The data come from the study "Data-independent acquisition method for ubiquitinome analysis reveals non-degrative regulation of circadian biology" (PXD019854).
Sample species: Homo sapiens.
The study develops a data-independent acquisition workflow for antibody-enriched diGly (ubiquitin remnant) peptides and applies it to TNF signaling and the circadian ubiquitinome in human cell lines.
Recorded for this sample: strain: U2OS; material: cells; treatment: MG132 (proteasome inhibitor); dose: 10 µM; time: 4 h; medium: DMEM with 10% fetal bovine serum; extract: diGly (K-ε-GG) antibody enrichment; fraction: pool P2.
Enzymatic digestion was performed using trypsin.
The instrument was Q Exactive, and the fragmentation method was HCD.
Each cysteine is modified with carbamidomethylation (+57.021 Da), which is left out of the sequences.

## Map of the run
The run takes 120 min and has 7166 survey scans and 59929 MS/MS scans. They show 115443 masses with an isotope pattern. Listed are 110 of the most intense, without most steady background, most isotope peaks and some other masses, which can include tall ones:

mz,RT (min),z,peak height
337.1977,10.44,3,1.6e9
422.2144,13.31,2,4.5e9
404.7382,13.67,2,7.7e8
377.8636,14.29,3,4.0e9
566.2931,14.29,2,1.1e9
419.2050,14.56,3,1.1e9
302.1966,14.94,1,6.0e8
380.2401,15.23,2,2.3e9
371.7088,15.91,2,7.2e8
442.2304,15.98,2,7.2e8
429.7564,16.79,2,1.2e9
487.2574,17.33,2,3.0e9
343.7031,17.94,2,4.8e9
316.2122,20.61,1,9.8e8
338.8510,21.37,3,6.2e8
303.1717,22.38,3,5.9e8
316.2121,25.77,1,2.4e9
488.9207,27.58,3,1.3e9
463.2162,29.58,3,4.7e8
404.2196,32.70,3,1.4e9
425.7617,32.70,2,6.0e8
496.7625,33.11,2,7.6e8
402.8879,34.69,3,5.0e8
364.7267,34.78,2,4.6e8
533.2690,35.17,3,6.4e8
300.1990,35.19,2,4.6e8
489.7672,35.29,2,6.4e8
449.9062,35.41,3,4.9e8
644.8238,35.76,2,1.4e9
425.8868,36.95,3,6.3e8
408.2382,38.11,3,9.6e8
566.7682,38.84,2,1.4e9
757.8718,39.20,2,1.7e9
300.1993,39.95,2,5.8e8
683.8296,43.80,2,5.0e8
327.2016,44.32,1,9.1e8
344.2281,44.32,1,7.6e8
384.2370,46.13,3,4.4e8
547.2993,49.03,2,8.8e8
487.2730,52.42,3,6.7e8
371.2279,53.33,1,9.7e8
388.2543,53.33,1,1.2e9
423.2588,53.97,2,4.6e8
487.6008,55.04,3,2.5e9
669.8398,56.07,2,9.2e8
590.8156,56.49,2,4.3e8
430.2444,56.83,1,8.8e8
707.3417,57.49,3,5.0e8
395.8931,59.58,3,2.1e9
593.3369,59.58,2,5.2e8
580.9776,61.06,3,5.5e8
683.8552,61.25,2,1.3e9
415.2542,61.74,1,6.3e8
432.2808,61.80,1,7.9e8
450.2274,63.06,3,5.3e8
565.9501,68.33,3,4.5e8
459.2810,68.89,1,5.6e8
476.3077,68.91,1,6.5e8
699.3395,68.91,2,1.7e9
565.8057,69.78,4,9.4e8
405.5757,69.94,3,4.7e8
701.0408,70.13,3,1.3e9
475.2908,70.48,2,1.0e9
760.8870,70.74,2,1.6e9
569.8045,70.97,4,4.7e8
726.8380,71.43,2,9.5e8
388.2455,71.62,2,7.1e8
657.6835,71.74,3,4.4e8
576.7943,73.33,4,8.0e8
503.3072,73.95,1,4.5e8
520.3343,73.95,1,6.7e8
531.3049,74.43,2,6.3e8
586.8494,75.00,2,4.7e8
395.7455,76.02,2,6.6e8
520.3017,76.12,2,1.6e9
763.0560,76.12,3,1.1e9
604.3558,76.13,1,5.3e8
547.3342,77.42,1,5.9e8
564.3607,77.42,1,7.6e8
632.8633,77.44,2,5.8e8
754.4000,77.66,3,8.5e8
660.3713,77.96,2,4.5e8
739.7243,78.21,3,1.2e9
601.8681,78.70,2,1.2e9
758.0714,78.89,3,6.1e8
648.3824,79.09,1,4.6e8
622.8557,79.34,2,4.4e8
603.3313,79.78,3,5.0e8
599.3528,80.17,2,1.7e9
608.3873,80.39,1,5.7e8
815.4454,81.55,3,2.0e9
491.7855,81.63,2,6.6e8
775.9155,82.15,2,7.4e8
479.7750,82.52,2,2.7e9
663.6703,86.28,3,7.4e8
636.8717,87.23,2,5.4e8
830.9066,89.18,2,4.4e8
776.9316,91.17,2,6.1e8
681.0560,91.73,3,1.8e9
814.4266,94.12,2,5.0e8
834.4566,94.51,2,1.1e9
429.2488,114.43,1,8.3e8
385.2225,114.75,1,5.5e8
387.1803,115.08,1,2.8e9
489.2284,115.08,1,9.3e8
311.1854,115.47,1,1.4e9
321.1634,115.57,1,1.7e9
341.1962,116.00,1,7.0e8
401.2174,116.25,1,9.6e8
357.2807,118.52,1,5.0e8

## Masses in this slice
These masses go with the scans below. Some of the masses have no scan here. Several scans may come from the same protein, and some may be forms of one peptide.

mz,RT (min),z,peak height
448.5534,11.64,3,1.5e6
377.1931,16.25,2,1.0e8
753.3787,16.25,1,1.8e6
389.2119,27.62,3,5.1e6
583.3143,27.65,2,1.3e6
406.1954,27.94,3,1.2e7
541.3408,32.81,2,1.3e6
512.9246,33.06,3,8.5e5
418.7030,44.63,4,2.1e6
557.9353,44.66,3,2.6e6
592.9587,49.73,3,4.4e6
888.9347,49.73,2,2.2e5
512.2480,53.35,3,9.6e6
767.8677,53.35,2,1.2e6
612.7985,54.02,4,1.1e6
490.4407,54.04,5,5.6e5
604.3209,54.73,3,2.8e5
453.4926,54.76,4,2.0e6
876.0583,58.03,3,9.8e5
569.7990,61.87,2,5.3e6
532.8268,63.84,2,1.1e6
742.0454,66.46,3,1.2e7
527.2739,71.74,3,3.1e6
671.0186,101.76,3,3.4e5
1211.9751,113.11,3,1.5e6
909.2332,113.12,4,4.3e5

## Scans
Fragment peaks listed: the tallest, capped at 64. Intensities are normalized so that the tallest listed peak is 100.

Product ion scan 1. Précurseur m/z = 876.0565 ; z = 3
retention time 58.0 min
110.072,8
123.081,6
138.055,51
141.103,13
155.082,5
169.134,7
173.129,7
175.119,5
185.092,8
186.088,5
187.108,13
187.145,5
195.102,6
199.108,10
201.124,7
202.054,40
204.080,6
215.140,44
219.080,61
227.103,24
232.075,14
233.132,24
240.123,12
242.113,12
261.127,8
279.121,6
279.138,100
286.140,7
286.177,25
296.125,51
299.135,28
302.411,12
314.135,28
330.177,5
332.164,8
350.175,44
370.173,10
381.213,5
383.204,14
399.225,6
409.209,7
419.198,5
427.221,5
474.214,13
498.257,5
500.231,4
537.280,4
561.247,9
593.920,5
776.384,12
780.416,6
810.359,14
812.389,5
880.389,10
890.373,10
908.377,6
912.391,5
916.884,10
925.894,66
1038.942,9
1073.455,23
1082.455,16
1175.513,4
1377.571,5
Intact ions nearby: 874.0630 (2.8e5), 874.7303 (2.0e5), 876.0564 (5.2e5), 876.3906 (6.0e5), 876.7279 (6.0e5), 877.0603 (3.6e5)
Ion assignments: y2 (279.14) | b17^2 (925.89) | internal PES-18 (296.13) | y2-64 (215.14) | y3 (350.18) | internal PES (314.14) | y3-64 (286.18) | b20-18^2 (1073.46) | b20^2 (1082.46) | b15^2 (810.36) | b2 (232.08) | b3 (474.21) | y7 (776.38) | b17-18^2 (916.88) | b16^2 (890.37) | b19^2 (1038.94) | b4 (561.25) | immonium H (110.07) | y3-18 (332.16) | y2-18 (261.13) | a2 (204.08) | internal PESIA (498.26) | internal PESI (427.22) | internal SIAM[Oxidation] (419.20)
Possible sequences:
1. ACK[GG]SSGSSSTSTHLNCAPESIAM[Oxidation]I (90%)
From: Transmembrane protein 150A (TMEM150A, Q86TG1)

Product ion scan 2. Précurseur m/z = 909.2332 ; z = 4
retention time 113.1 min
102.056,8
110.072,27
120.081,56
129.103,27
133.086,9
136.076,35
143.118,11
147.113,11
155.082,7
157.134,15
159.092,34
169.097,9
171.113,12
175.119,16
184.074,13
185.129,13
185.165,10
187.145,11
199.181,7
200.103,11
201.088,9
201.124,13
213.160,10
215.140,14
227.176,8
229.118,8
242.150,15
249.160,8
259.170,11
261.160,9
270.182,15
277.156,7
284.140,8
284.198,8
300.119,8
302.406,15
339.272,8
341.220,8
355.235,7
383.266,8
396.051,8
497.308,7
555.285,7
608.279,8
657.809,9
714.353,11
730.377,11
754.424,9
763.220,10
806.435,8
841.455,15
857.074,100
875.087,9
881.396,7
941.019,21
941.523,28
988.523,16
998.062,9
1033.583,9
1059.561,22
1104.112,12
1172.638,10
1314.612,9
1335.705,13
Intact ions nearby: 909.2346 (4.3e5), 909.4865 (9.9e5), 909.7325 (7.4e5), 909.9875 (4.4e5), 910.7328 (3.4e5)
Ion assignments: immonium F (120.08) | immonium Y (136.08) | immonium W (159.09) | y17^2 isotope (941.52) | immonium H (110.07) | y10 (1059.56) | y17^2 (941.02) | y9 (988.52) | y8 (841.46) | internal GLV (270.18) | internal AIG (242.15) | y12 (1335.71) | y21^2 (1104.11) | y2-18 (200.10) | y11 (1172.64) | y7 (754.42) | b12 (1314.61) | y2-17 (201.09) | internal VLA (284.20) | internal IGLV (383.27) | immonium E (102.06) | y14^2 (806.44) | b8-17 (881.40) | y5 (555.29) | internal VLAA (355.24)
Possible sequences:
1. GTWNGPWVSTEVLAAAIGLVIYYLAFSAKSHIQA (90%)
From: Translocon-associated protein subunit delta (SSR4, P51571)

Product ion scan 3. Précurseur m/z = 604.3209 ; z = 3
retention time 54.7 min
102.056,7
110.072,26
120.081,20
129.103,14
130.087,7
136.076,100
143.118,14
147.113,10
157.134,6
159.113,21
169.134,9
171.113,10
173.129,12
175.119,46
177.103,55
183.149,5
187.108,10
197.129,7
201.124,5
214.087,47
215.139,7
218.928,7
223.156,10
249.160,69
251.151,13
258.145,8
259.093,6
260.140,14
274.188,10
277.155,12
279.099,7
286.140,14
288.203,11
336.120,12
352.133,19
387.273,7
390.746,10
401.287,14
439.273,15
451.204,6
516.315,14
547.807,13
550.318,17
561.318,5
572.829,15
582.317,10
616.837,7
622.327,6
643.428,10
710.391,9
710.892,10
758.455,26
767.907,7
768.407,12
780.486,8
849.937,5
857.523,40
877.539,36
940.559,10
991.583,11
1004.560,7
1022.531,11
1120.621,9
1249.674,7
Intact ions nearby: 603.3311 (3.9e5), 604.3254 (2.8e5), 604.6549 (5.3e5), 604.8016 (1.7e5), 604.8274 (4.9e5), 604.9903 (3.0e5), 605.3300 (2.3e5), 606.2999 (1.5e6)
Ion assignments: immonium Y (136.08) | a2 (249.16) | y1 (175.12) | y6 (877.54) | immonium H (110.07) | y6^2 (439.27) | internal DGL (286.14) | y3 (401.29) | y12^2 isotope (768.41) | internal YDG (336.12) | b2 (277.16) | y7 (991.58) | y2 (288.20) | y5^2 (390.75) | y4 (643.43) | y11^2 isotope (710.89) | y8 (1120.62) | y11^2 (710.39) | y5 (780.49) | immonium E (102.06) | y9 (1249.67) | y12^2 (767.91)
Possible sequences:
1. IYDGLEENPHK[GG]LLR (99%)
From: Low-density lipoprotein receptor-related protein 12 (LRP12, Q9Y561)

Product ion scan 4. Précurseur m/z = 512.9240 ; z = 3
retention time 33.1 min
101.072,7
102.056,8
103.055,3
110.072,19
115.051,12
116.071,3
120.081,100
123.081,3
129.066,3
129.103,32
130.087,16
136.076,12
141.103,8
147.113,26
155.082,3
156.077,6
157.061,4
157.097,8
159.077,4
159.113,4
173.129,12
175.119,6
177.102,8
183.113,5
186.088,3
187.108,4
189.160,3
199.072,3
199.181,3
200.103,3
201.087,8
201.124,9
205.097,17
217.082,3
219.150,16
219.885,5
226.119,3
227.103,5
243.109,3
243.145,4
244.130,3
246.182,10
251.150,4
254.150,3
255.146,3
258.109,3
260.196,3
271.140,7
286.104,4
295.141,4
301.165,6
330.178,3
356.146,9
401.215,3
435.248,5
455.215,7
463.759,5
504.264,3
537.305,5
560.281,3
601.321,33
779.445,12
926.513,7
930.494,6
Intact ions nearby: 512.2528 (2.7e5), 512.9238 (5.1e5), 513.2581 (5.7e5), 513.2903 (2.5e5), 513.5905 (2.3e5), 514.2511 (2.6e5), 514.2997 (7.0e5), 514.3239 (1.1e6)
Ion assignments: immonium F (120.08) | y5 (601.32) | y1-18 (129.10) | y1 (147.11) | b2 (205.10) | y1-17 (130.09) | y2 (246.18) | internal PEE (356.15) | a2 (177.10) | immonium E (102.06) | internal GV (157.10) | internal PEEV (455.22) | y5^2 (301.17) | y7 (930.49) | internal PE (227.10) | internal VS (187.11) | internal VS-28 (159.11) | internal GVS (244.13) | y4 (504.26) | internal SE (217.08) | internal GVS-18 (226.12) | internal SE-18 (199.07) | internal SK[GG] (330.18)
Possible sequences:
1. FGVSSESK[GG]PEEVK (99%)
From: Nuclear pore complex protein Nup153 (NUP153, P49790)

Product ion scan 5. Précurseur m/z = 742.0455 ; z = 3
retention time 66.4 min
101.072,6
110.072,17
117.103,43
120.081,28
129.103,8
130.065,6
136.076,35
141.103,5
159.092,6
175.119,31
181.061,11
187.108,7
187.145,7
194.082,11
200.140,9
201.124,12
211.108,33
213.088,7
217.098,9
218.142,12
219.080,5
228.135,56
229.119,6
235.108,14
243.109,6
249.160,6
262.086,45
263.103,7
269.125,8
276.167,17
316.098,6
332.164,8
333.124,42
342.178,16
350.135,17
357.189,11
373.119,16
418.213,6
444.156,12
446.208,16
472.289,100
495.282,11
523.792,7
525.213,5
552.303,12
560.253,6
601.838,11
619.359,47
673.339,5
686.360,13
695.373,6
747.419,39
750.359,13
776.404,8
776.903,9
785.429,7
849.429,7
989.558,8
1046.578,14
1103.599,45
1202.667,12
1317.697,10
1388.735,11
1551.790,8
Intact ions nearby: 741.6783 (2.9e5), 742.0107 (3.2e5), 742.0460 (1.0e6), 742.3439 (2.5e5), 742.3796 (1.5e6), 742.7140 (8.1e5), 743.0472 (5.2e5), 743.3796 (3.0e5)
Ion assignments: y4 (472.29) | b2 (228.14) | y5 (619.36) | internal NM[Oxidation] (262.09) | y9 (1103.60) | internal NM[Oxidation]A (333.12) | y6 (747.42) | immonium Y (136.08) | b2-17 (211.11) | y1 (175.12) | immonium F (120.08) | y2 (276.17) | internal YAD (350.14) | internal NM[Oxidation]AL (446.21) | b3 (342.18) | internal YA (235.11) | y8 (1046.58) | y12-17^2 (686.36) | internal VT (201.12) | y9^2 (552.30) | y10 (1202.67) | y7^2 (495.28) | y10^2 (601.84) | internal GGK[GG] (357.19) | y12 (1388.74) | y11 (1317.70) | a2 (200.14) | y13^2 isotope (776.90) | y7 (989.56) | y13 (1551.79) | y13^2 (776.40) | internal M[Oxidation]AL (332.16) | y8^2 (523.79) | internal QN (243.11) | b5 (560.25) | immonium Q (101.07) | internal M[Oxidation]A (219.08) | b6 (673.34)
Possible sequences:
1. VQNM[Oxidation]ALYADVGGK[GG]QFPVTR (99%)
From: Translocon-associated protein subunit delta (SSR4, P51571)

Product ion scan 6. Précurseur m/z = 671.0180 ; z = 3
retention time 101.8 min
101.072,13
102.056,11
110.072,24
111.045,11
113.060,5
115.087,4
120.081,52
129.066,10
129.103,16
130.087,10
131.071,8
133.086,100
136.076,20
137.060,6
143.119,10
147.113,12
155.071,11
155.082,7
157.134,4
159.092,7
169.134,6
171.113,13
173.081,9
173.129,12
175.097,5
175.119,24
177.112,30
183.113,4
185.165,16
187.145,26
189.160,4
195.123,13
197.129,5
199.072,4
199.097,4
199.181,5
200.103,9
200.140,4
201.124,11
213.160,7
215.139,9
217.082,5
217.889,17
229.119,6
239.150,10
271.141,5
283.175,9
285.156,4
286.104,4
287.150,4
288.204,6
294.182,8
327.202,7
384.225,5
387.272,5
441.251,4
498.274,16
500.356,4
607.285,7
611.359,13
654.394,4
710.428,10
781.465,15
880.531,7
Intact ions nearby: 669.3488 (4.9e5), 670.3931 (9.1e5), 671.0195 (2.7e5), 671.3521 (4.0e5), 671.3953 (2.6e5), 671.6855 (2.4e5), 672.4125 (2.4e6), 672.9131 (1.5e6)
Ion assignments: immonium F (120.08) | y1-18 (129.10) | y4 (498.27) | y7 (781.47) | y5 (611.36) | a2 (101.07) | y1 (147.11) | immonium E (102.06) | y1-17 (130.09) | b2 (129.07) | y6 (710.43) | b3 (200.10) | y2 (294.18) | y8 (880.53) | b4 (271.14) | y3 (441.25)
Possible sequences:
1. GAAAESLVESSEVAVIGFFK (99%)
From: Protein disulfide-isomerase (P4HB, P07237)

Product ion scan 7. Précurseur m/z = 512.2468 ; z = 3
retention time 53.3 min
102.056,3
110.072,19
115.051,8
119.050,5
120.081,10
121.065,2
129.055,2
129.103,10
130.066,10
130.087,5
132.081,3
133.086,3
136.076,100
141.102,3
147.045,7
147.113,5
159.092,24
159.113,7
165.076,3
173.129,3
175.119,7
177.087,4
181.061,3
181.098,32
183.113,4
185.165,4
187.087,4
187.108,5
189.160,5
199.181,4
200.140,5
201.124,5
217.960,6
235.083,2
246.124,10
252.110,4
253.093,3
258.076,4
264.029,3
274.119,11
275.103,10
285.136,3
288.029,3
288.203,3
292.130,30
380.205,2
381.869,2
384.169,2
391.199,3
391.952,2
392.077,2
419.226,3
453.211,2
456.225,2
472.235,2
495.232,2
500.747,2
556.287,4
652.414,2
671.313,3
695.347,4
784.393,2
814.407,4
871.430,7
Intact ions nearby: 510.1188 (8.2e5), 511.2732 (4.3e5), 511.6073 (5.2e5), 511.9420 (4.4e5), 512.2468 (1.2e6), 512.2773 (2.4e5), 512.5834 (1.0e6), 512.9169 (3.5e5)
Ion assignments: immonium Y (136.08) | b2 (292.13) | immonium W (159.09) | immonium H (110.07) | b2-18 (274.12) | b2-17 (275.10) | y7 (871.43) | internal VS-28 (159.11) | internal VS (187.11) | internal SL (201.12) | y2 (177.09) | y4 (556.29) | internal SL-18 (183.11) | internal SL-28 (173.13) | y5 (671.31) | y3 (419.23) | b3 (391.20) | internal DH (253.09) | internal SLDH (453.21) | y6 (784.39) | internal DHK[GG] (495.23) | internal HK[GG] (380.21)
Possible sequences:
1. YQVSWSLDHK[GG]SA (99%)
From: Translocon-associated protein subunit delta (SSR4, P51571)

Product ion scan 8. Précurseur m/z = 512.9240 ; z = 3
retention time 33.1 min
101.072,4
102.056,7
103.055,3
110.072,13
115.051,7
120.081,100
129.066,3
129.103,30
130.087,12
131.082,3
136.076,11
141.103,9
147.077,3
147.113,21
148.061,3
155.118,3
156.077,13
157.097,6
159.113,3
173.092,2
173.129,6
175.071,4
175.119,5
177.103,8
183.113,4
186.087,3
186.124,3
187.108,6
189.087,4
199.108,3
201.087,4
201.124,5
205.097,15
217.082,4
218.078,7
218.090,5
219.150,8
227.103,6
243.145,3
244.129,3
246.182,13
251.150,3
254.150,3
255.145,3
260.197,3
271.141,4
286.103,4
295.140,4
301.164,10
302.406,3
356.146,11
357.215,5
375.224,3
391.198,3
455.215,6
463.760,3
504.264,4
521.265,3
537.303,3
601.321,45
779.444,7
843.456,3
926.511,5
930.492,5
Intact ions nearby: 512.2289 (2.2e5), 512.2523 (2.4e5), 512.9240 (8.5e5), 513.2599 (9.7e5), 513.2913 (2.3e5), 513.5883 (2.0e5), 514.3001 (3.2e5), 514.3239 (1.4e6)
Same precursor as scan 4 and at about the same time. Shared peaks include scan 4's b2, y1, y2, y4, y5, y5^2 and y7.
Ion assignments: immonium F (120.08) | y5 (601.32) | y1-18 (129.10) | y1 (147.11) | b2 (205.10) | y2 (246.18) | y1-17 (130.09) | internal PEE (356.15) | y5^2 (301.16) | a2 (177.10) | immonium E (102.06) | internal PEEV (455.22) | internal GV (157.10) | internal PE (227.10) | internal VS (187.11) | y7 (930.49) | y3-18 (357.22) | internal SS (175.07) | internal SE-28 (189.09) | internal SE (217.08) | y4 (504.26) | internal VS-28 (159.11) | internal PE-28 (199.11) | y8-18^2 (521.27) | internal SS-28 (147.08) | y3 (375.22) | b4 (391.20) | y6 (843.46) | internal GVS (244.13)
Possible sequences:
1. FGVSSESK[GG]PEEVK (99%)
From: Nuclear pore complex protein Nup153 (NUP153, P49790)

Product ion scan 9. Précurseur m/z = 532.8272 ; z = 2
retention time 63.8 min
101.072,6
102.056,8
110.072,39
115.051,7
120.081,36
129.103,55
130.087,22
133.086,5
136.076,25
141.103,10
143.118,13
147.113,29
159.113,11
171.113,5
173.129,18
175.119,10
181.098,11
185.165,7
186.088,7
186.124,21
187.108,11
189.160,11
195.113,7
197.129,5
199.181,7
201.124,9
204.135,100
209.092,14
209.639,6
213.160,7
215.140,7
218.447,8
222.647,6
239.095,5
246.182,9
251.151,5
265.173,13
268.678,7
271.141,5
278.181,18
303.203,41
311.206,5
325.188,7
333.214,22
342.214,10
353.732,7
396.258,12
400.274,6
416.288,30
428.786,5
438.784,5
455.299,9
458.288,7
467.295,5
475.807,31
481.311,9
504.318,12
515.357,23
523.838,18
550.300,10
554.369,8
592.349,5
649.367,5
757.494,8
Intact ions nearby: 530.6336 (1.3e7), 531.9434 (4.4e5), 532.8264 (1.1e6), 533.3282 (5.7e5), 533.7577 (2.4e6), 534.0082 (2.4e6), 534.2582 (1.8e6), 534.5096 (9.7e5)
Ion assignments: y2 (204.14) | y1-18 (129.10) | y3 (303.20) | y4 (416.29) | y1 (147.11) | y5 (515.36) | y1-17 (130.09) | y2-18 (186.12) | b2 (209.09) | y2-17 (187.11) | a2 (181.10) | b4 (550.30) | internal K[GG]VL (455.30) | internal VK[GG]VL (554.37) | y6 (757.49) | b5^2 (325.19) | immonium Q (101.07) | y7^2 (428.79) | b5 (649.37)
Possible sequences:
1. [Gln->pyro-Glu]-QPVK[GG]VLVGK (99%)
From: Protein disulfide-isomerase (P4HB, P07237)

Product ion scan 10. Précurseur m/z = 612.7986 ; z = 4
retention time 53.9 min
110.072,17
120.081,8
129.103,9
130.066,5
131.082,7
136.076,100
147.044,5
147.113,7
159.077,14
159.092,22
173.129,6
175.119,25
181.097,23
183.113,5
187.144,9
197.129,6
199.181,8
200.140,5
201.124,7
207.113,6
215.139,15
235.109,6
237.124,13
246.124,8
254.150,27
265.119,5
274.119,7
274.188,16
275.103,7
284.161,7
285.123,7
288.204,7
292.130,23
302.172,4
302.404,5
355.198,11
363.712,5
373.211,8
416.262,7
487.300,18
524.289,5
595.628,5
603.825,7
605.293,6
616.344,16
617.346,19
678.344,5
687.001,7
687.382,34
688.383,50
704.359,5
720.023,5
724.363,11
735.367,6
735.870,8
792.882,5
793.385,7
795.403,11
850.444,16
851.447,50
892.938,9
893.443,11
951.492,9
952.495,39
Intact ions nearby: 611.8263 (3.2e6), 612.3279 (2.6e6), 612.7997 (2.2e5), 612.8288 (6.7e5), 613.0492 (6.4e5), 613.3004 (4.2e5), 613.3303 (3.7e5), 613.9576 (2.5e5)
Ion assignments: immonium Y (136.08) | y1 (175.12) | b2 (292.13) | immonium W (159.09) | immonium H (110.07) | y2 (274.19) | y7 (795.40) | y15^2 isotope (893.44) | y6 (724.36) | y15^2 (892.94) | y12^2 isotope (735.87) | b2-17 (275.10) | b2-18 (274.12) | y13^2 isotope (793.39) | y12^2 (735.37) | y15^3 (595.63) | y13^2 (792.88)
Possible sequences:
1. YQVSWSLDHK[GG]SAHAGTYEVR (90%)
From: Translocon-associated protein subunit delta (SSR4, P51571)
Likely also present: ASLTYAEAQLR [z=2] - b2 (159.08) | y2 (288.20) | b4 (373.21) | y3 (416.26) | y4 (487.30) | y5 (616.34) | y6 (687.38) | y7 (850.44) | y8 (951.49)

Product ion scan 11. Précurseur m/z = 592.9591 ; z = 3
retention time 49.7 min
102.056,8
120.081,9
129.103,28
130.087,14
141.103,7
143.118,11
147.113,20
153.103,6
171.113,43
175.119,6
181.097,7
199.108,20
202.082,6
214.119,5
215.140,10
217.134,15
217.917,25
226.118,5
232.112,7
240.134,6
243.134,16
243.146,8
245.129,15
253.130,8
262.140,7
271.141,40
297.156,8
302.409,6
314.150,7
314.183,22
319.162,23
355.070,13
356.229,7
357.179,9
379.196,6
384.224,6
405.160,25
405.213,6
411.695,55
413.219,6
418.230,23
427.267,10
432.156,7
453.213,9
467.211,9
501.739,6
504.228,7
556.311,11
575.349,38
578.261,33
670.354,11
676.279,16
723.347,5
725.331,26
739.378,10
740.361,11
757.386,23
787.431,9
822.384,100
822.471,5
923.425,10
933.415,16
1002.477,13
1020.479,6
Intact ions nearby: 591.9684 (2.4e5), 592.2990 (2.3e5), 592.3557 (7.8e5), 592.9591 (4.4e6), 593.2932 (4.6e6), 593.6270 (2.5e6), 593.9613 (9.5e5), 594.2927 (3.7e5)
Ion assignments: y7 (822.38) | y7^2 (411.70) | internal PT-28 (171.11) | y5 (578.26) | y1-18 (129.10) | y6 (725.33) | internal PFC (405.16) | b6 (757.39) | y3 (319.16) | y4 (418.23) | b2 (314.18) | internal PT (199.11) | y1 (147.11) | internal IE (243.13) | internal PFCVGD (676.28) | internal PF (245.13) | internal PF-28 (217.13) | y1-17 (130.09) | y9-18 (1002.48) | b5 (670.35) | b4 (556.31) | b6-17 (740.36) | internal IE-28 (215.14) | b3 (427.27) | y8 (923.43) | b6-18 (739.38) | immonium F (120.08) | internal IEN (357.18) | y8-18^2 (453.21) | immonium E (102.06) | b2-17 (297.16) | internal PFCV (504.23) | internal K[GG]I (356.23) | internal CVGD (432.16) | internal PT-18 (181.10) | y2 (262.14) | y9 (1020.48) | b6^2 (379.20) | y9-18^2 (501.74) | internal NS (202.08) | y13-18^2 (723.35)
Possible sequences:
1. AK[GG]IENSPTPFCVGDK (99%)
From: Small RNA 2'-O-methyltransferase (HENMT1, Q5T8I9)

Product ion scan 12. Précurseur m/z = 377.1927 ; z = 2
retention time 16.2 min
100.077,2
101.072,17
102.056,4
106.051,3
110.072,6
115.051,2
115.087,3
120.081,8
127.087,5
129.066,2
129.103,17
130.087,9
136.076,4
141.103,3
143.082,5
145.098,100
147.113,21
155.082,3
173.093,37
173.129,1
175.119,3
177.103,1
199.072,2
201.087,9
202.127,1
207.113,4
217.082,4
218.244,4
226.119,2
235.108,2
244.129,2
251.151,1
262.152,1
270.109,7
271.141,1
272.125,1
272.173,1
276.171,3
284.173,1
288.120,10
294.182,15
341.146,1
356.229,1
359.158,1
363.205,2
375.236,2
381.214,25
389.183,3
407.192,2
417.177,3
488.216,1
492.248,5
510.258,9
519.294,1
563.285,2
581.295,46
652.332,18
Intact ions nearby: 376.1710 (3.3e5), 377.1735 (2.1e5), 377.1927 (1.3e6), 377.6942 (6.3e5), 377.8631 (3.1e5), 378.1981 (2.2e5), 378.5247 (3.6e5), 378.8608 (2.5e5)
Ion assignments: a2 (145.10) | y5 (581.30) | b2 (173.09) | y3 (381.21) | y1 (147.11) | y6 (652.33) | y1-18 (129.10) | y2 (294.18) | internal AES (288.12) | y1-17 (130.09) | internal AE (201.09) | y4 (510.26) | immonium F (120.08) | internal AES-18 (270.11) | y4-18 (492.25) | internal AA (143.08) | internal SF-28 (207.11) | immonium E (102.06) | internal ES (217.08) | internal AA-28 (115.09) | b2-18 (155.08) | y2-18 (276.17) | y5-18 (563.29) | internal ES-18 (199.07) | b3 (244.13) | b3-18 (226.12) | y3-18 (363.21) | internal SF (235.11) | internal AAE (272.13) | internal AAES (359.16)
Possible sequences:
1. TAAESFK (99%)
From: Protein disulfide-isomerase (P4HB, P07237)

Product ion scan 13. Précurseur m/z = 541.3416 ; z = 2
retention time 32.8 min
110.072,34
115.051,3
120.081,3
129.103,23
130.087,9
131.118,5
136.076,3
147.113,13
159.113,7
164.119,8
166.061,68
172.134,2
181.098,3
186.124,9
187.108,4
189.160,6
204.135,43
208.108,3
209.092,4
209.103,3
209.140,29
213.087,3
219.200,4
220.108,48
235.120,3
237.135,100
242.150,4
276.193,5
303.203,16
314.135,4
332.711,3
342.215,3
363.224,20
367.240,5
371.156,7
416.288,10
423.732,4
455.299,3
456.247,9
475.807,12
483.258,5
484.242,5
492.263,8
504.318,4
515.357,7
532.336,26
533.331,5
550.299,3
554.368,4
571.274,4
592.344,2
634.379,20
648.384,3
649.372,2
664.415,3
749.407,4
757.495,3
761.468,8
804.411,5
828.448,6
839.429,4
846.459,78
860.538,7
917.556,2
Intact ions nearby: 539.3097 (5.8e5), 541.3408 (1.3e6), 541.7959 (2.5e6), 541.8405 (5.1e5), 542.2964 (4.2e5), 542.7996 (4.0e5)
Relative to scan 9, this peptide measures about 17.03 Da heavier. Shared peaks include scan 9's y1, y2, y3, y4, y5 and y6.
Ion assignments: y2 (204.14) | parent-18^2 (532.34) | y1-18 (129.10) | y3 (303.20) | y1 (147.11) | y4 (416.29) | y2-18 (186.12) | y1-17 (130.09) | b6-18 (761.47) | y5 (515.36) | b7-18 (860.54) | internal VK[GG]VL (554.37) | b2-17 (209.09) | y2-17 (187.11) | b2-18 (208.11) | y6 (757.50) | internal K[GG]VL (455.30) | b4-17 (550.30) | b5-18 (648.38) | b5-17 (649.37) | b8-18 (917.56)
Possible sequences:
1. QPVK[GG]VLVGK (99%)
From: Protein disulfide-isomerase (P4HB, P07237)

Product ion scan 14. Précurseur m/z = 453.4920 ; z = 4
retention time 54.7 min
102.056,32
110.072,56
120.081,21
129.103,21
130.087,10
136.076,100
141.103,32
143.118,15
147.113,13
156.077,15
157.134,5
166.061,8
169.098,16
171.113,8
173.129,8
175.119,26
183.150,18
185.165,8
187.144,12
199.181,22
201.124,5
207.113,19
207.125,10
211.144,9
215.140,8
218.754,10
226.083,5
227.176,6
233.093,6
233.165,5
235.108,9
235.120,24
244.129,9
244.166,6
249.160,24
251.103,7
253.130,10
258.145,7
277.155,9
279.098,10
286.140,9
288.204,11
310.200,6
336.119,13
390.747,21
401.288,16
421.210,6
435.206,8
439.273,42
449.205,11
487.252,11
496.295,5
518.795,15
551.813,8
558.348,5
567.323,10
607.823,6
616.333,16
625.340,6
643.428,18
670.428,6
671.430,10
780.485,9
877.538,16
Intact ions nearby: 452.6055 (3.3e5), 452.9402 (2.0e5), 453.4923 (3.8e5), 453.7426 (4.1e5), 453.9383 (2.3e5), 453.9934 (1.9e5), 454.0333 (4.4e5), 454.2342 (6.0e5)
Same neutral mass as scan 3, in a different charge state and at about the same time. The peaks in common include scan 3's y1, y2, y3, y4, y5, y5^2, y6 and y6^2.
Ion assignments: immonium Y (136.08) | immonium H (110.07) | y6^2 (439.27) | immonium E (102.06) | y1 (175.12) | a2 (249.16) | internal PH (235.12) | internal LL-28 (199.18) | y5^2 (390.75) | y4 (643.43) | y9-18^2 (616.33) | y3 (401.29) | y6 (877.54) | internal GL-28 (143.12) | internal YDG (336.12) | y2 (288.20) | b4 (449.21) | internal PH-28 (207.13) | internal YD (279.10) | internal DGL (286.14) | y5 (780.49) | b2 (277.16) | y8-18^2 (551.81) | internal GL (171.11) | internal YD-28 (251.10) | internal LL (227.18) | a4 (421.21) | y9^2 (625.34) | y7^2 (496.30)
Possible sequences:
1. IYDGLEENPHK[GG]LLR (99%)
From: Low-density lipoprotein receptor-related protein 12 (LRP12, Q9Y561)

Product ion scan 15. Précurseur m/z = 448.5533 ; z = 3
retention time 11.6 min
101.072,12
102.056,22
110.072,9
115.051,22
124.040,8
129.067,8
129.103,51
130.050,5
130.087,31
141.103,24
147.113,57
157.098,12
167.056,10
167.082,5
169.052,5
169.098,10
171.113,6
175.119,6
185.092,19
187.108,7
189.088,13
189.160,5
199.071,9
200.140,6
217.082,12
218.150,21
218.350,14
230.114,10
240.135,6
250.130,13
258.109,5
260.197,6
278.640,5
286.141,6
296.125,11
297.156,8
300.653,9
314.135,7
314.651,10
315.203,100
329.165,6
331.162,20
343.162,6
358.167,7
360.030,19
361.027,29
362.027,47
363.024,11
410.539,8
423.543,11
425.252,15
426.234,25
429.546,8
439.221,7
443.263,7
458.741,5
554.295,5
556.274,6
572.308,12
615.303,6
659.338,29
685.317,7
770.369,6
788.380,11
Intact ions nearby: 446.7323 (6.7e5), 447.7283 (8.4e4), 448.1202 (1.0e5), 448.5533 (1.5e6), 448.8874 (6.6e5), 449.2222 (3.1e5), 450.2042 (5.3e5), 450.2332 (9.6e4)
Ion assignments: y3 (315.20) | y1 (147.11) | y1-18 (129.10) | y1-17 (130.09) | y6 (659.34) | y4-17 (426.23) | internal PA-28 (141.10) | immonium E (102.06) | y2 (218.15) | b2 (185.09) | y4-18 (425.25) | internal SE-28 (189.09) | a2 (157.10) | immonium Q (101.07) | internal SE (217.08) | y5 (572.31) | y7 (788.38) | b3-18 (296.13) | internal EQ-28 (230.11) | internal PA (169.10) | internal SE-18 (199.07) | internal QPA (297.16) | y4 (443.26) | b5 (685.32) | b3 (314.14) | y2-18 (200.14) | a3 (286.14) | b4 (556.27) | b5^2 (343.16) | y7-18 (770.37) | internal EQ (258.11) | y5-18 (554.30) | b2-18 (167.08) | b4^2 (278.64)
Possible sequences:
1. PSEK[GG]ESEQPAK (99%)
From: Nuclear pore complex protein Nup153 (NUP153, P49790)

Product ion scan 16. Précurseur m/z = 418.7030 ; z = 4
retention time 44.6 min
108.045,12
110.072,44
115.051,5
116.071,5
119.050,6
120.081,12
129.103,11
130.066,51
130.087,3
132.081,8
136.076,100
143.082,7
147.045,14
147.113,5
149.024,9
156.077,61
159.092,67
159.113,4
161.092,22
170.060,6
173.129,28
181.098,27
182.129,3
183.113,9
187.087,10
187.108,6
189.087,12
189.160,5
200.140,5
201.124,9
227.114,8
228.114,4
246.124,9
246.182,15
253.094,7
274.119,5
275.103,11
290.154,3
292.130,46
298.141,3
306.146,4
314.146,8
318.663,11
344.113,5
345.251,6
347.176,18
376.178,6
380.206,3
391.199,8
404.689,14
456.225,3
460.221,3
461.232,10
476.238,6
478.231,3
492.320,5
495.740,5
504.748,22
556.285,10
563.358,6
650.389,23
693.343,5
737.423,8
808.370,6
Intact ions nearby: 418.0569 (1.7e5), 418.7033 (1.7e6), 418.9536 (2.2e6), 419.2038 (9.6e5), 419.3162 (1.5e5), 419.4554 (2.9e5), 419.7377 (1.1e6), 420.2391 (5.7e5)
Relative to scan 7, this peptide measures about 137.06 Da heavier. Recurring here: that scan's b2 and b3. Shifted by that mass: that scan's y2 to 314.15 (y3 here), y3 to 556.29 (y4 here), y4 to 693.34 (y5 here), y5 to 808.37 (y6 here).
Ion assignments: immonium Y (136.08) | immonium W (159.09) | y1 (156.08) | b2 (292.13) | immonium H (110.07) | internal SL-28 (173.13) | y8^2 (504.75) | y5^2 (347.18) | y6^2 (404.69) | b2-17 (275.10) | y7^2 (461.23) | y4 (556.29) | internal SL-18 (183.11) | internal SL (201.12) | b3 (391.20) | y3 (314.15) | y2 (227.11) | internal DH (253.09) | y6 (808.37) | internal VS (187.11) | y5 (693.34) | y8-18^2 (495.74) | b2-18 (274.12) | internal VS-28 (159.11) | b4 (478.23) | b4-18 (460.22) | internal HK[GG] (380.21)
Possible sequences:
1. YQVSWSLDHK[GG]SAH (99%)
From: Translocon-associated protein subunit delta (SSR4, P51571)

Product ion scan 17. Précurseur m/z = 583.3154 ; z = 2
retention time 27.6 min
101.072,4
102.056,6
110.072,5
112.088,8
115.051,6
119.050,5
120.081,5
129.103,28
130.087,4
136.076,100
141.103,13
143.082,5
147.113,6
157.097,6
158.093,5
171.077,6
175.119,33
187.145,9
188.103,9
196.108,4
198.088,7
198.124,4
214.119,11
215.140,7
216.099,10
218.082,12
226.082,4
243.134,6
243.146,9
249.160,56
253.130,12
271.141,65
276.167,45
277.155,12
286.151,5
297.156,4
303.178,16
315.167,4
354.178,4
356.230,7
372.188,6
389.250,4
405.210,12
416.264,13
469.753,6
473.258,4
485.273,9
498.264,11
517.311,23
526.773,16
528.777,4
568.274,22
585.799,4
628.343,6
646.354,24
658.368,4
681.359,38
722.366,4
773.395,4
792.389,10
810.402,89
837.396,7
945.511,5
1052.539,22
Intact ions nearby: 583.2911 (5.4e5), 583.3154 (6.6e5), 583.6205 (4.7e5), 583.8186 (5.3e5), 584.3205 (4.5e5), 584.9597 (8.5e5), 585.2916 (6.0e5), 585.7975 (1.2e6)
Ion assignments: immonium Y (136.08) | y6 (810.40) | internal LY-28 (249.16) | y2 (276.17) | y5 (681.36) | y1 (175.12) | y4 (568.27) | y7 (1052.54) | y7^2 (526.77) | internal LY (277.16) | y3 (405.21) | y6-18 (792.39) | b3 (485.27) | immonium R-17 (112.09) | b2 (356.23) | internal EL-28 (215.14) | immonium E (102.06) | internal EL (243.13) | internal K[GG]E (372.19) | y1-17 (158.09) | internal K[GG]E-18 (354.18)
Possible sequences:
1. IK[GG]ELYETR (99%)
From: E3 SUMO-protein ligase PIAS4 (PIAS4, Q8N2W9)

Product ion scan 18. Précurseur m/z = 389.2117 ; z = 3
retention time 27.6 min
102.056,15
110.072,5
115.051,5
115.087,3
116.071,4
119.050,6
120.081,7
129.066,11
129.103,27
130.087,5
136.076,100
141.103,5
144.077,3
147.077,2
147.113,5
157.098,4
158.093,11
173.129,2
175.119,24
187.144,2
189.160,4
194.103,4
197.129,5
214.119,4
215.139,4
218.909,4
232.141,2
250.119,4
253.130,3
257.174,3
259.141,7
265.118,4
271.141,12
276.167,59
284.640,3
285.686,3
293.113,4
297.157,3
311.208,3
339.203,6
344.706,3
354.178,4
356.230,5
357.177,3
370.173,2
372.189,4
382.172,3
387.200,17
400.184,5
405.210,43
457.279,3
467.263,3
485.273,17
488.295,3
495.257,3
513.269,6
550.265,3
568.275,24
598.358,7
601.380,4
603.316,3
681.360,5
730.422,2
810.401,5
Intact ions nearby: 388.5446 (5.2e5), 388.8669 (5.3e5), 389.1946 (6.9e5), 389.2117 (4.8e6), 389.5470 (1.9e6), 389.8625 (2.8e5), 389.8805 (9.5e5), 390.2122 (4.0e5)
The same neutral mass as scan 17, at another charge and at about the same time. The peaks in common include that scan's b2, b3, y1, y2, y3, y4, y5 and y6.
Ion assignments: immonium Y (136.08) | y2 (276.17) | y3 (405.21) | y4 (568.28) | y1 (175.12) | y3-18 (387.20) | b3 (485.27) | immonium E (102.06) | y1-17 (158.09) | y2-17 (259.14) | b4 (598.36) | b2-17 (339.20) | b2 (356.23) | y6 (810.40) | y5 (681.36) | y3-18^2 (194.10) | internal YE (293.11) | internal K[GG]E (372.19) | internal YE-28 (265.12) | internal K[GG]E-18 (354.18) | y4-18 (550.27) | b3-18 (467.26) | a3 (457.28) | y4^2 (284.64)
Possible sequences:
1. IK[GG]ELYETR (99%)
From: E3 SUMO-protein ligase PIAS4 (PIAS4, Q8N2W9)

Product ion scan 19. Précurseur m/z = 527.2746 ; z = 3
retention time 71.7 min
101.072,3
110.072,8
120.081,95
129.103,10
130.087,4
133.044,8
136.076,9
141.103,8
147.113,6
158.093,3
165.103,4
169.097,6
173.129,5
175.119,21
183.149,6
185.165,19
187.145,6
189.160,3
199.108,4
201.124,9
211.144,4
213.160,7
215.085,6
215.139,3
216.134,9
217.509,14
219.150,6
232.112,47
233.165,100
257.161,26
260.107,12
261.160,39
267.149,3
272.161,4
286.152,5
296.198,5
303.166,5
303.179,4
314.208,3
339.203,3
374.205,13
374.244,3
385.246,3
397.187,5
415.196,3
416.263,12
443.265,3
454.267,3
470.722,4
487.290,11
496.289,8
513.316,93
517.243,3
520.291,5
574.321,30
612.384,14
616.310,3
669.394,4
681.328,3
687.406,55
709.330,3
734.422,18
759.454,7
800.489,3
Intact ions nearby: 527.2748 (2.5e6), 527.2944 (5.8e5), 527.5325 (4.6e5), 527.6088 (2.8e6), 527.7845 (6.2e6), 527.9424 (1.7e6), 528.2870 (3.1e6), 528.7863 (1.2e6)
Ion assignments: immonium F (120.08) | y4 (513.32) | a2 (232.11) | y4^2 (257.16) | y1 (175.12) | y5 (612.38) | b2 (260.11) | y3 (416.26) | a1 (133.04) | y4-17 (496.29) | y6 (759.45) | internal PL-28 (183.15) | y2-17 (286.15) | internal PL (211.14) | y2 (303.18) | immonium Q (101.07) | internal PLQ (339.20) | y1-17 (158.09) | internal GDK[GG] (415.20)
Possible sequences:
1. CVGDK[GG]FFVPLQR (99%)
From: Small RNA 2'-O-methyltransferase (HENMT1, Q5T8I9)

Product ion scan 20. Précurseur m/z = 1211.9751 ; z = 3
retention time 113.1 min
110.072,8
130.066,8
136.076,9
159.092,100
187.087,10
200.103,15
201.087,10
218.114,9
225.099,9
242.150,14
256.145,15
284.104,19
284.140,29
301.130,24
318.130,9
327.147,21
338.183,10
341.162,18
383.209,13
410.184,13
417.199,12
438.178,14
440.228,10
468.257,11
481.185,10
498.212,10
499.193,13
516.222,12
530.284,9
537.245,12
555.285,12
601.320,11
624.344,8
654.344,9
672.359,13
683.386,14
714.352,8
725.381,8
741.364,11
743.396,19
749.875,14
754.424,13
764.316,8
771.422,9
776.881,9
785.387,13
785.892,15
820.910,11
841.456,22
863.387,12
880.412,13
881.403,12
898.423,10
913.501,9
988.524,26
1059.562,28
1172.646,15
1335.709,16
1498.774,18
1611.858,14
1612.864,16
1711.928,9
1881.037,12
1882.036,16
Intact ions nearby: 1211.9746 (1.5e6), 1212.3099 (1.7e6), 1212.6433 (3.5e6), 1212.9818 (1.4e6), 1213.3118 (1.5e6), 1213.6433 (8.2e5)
The same neutral mass as scan 2, at another charge and at about the same time. Recurring here: scan 2's y5, y7, y8, y9, y10, y11 and y12.
Ion assignments: immonium W (159.09) | internal PW (284.14) | y10 (1059.56) | y9 (988.52) | internal WN (301.13) | y8 (841.46) | b3-18 (327.15) | internal GPW (341.16) | y13 (1498.77) | y14 isotope (1612.86) | y17 isotope (1882.04) | y12 (1335.71) | y11 (1172.65) | y2-18 (200.10) | internal PW-28 (256.15) | internal IQ (242.15) | y14 (1611.86) | y6 (683.39) | y7 (754.42) | b8-18 (880.41) | b5-17 (499.19) | internal PWV (383.21) | internal VSTE (417.20) | y17 (1881.04) | b8-17 (881.40) | b5 (516.22) | y5 (555.29) | y4 (468.26) | y2-17 (201.09) | internal SHI (338.18) | b8 (898.42) | b5-18 (498.21) | internal GPWV (440.23) | internal STE (318.13) | y10^2 (530.28) | immonium Y (136.08) | y2 (218.11) | internal SH (225.10) | immonium H (110.07)
Possible sequences:
1. GTWNGPWVSTEVLAAAIGLVIYYLAFSAKSHIQA (90%)
From: Translocon-associated protein subunit delta (SSR4, P51571)

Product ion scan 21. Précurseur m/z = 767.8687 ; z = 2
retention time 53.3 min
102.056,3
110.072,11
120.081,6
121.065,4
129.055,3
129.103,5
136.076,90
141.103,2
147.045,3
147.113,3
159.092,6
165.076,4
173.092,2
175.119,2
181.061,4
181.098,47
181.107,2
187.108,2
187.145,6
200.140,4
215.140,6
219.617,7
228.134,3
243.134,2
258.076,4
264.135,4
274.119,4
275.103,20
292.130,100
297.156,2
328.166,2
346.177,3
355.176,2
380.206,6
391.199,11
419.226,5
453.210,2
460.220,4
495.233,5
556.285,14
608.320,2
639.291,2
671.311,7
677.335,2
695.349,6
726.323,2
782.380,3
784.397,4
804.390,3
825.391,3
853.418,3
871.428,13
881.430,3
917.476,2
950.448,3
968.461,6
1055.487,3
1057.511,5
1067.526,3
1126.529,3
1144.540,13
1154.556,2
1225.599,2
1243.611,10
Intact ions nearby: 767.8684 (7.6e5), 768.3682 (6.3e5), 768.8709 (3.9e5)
The same neutral mass as scan 7, at another charge and at about the same time. Recurring here: that scan's b2, b3, y3, y4, y5, y6 and y7.
Ion assignments: b2 (292.13) | immonium Y (136.08) | b2-17 (275.10) | y4 (556.29) | y7 (871.43) | y9 (1144.54) | immonium H (110.07) | b3 (391.20) | y10 (1243.61) | y5 (671.31) | internal HK[GG] (380.21) | immonium W (159.09) | y8 (1057.51) | y3 (419.23) | internal DHK[GG] (495.23) | y6 (784.40) | internal QV-28 (200.14) | a2 (264.14) | b2-18 (274.12) | b4-18 (460.22) | y7-18 (853.42) | y9-18 (1126.53) | internal QV (228.13) | y11-18^2 (677.34) | internal LDHK[GG] (608.32) | y10-18 (1225.60) | internal VS (187.11) | internal SLDH (453.21)
Possible sequences:
1. YQVSWSLDHK[GG]SA (99%)
From: Translocon-associated protein subunit delta (SSR4, P51571)

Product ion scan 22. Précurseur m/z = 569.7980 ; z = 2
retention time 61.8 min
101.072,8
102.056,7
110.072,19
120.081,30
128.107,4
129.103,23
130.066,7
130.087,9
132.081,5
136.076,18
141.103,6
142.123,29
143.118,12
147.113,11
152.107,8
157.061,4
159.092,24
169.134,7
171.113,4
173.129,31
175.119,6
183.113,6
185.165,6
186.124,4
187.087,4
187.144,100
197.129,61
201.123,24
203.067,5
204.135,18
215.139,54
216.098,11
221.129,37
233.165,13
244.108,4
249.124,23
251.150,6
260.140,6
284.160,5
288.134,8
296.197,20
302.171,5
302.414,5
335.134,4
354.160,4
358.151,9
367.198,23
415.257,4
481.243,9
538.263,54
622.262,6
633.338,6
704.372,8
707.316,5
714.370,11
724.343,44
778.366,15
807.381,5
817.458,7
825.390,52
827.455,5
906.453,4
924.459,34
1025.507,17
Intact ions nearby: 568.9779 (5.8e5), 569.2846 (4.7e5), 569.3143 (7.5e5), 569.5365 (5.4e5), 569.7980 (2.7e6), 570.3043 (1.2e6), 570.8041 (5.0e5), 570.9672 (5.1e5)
Ion assignments: a2 (187.14) | b2-18 (197.13) | y5 (538.26) | b2 (215.14) | y7 (825.39) | y6 (724.34) | y8 (924.46) | internal TV-28 (173.13) | immonium W (159.09) | internal TV (201.12) | y3 (367.20) | y1-18 (129.10) | b3-18 (296.20) | y2 (204.14) | immonium Y (136.08) | y9 (1025.51) | y1 (147.11) | internal WGN (358.15) | y1-17 (130.09) | y4 (481.24) | internal TW (288.13) | internal TW-28 (260.14) | internal TV-18 (183.11) | internal TVT (302.17) | y7-18 (807.38) | y6-17 (707.32) | internal TVT-18 (284.16) | y6-17^2 (354.16) | b4 (415.26) | internal WG (244.11) | y8-18 (906.45) | y2-18 (186.12) | internal GNY (335.13)
Possible sequences:
1. ITVTWGNYGK (99%)
From: E3 SUMO-protein ligase PIAS4 (PIAS4, Q8N2W9)

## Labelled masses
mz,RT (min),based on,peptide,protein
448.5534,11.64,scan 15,PSEK[GG]ESEQPAK,NUP153
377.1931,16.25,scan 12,TAAESFK,P4HB
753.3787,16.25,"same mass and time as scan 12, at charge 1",TAAESFK,P4HB
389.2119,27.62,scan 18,IK[GG]ELYETR,PIAS4
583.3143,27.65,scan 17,IK[GG]ELYETR,PIAS4
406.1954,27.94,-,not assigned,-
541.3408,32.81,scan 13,QPVK[GG]VLVGK,P4HB
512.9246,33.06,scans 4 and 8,FGVSSESK[GG]PEEVK,NUP153
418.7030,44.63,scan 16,YQVSWSLDHK[GG]SAH,SSR4
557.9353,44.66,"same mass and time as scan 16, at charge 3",YQVSWSLDHK[GG]SAH,SSR4
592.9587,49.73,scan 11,AK[GG]IENSPTPFCVGDK,HENMT1
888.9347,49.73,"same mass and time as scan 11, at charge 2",AK[GG]IENSPTPFCVGDK,HENMT1
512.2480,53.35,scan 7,YQVSWSLDHK[GG]SA,SSR4
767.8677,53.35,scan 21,YQVSWSLDHK[GG]SA,SSR4
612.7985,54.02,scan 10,YQVSWSLDHK[GG]SAHAGTYEVR,SSR4
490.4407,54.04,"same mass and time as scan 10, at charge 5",YQVSWSLDHK[GG]SAHAGTYEVR,SSR4
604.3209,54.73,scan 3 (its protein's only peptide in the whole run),IYDGLEENPHK[GG]LLR,LRP12 (rests on one peptide)
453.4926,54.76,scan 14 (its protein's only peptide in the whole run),IYDGLEENPHK[GG]LLR,LRP12 (rests on one peptide)
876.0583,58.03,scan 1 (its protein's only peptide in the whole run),ACK[GG]SSGSSSTSTHLNCAPESIAM[Oxidation]I,TMEM150A (rests on one peptide)
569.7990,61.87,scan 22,ITVTWGNYGK,PIAS4
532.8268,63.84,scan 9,[Gln->pyro-Glu]-QPVK[GG]VLVGK,P4HB
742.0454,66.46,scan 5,VQNM[Oxidation]ALYADVGGK[GG]QFPVTR,SSR4
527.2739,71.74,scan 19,CVGDK[GG]FFVPLQR,HENMT1
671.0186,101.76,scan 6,GAAAESLVESSEVAVIGFFK,P4HB
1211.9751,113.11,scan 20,GTWNGPWVSTEVLAAAIGLVIYYLAFSAKSHIQA,SSR4
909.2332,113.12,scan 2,GTWNGPWVSTEVLAAAIGLVIYYLAFSAKSHIQA,SSR4

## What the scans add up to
- Scans 2, 5, 7, 10, 16, 20 and 21: 5 peptides of Translocon-associated protein subunit delta (SSR4, P51571). These scans cover residues 61-79, 86-105 and 140-173 of its 173 residues.
- Scans 4, 8 and 15: 2 peptides of Nuclear pore complex protein Nup153 (NUP153, P49790). These scans cover residues 961-973 and 1158-1168 of its 1475 residues.
- Scans 6, 9, 12 and 13: 3 peptides of Protein disulfide-isomerase (P4HB, P07237). These scans cover residues 143-162, 277-283 and 367-375 of its 508 residues.
- Scans 11 and 19: 2 peptides of Small RNA 2'-O-methyltransferase (HENMT1, Q5T8I9). These scans cover residues 324-345 of its 393 residues.
- Scans 17, 18 and 22: 2 peptides of E3 SUMO-protein ligase PIAS4 (PIAS4, Q8N2W9). These scans cover residues 58-65 and 258-267 of its 510 residues.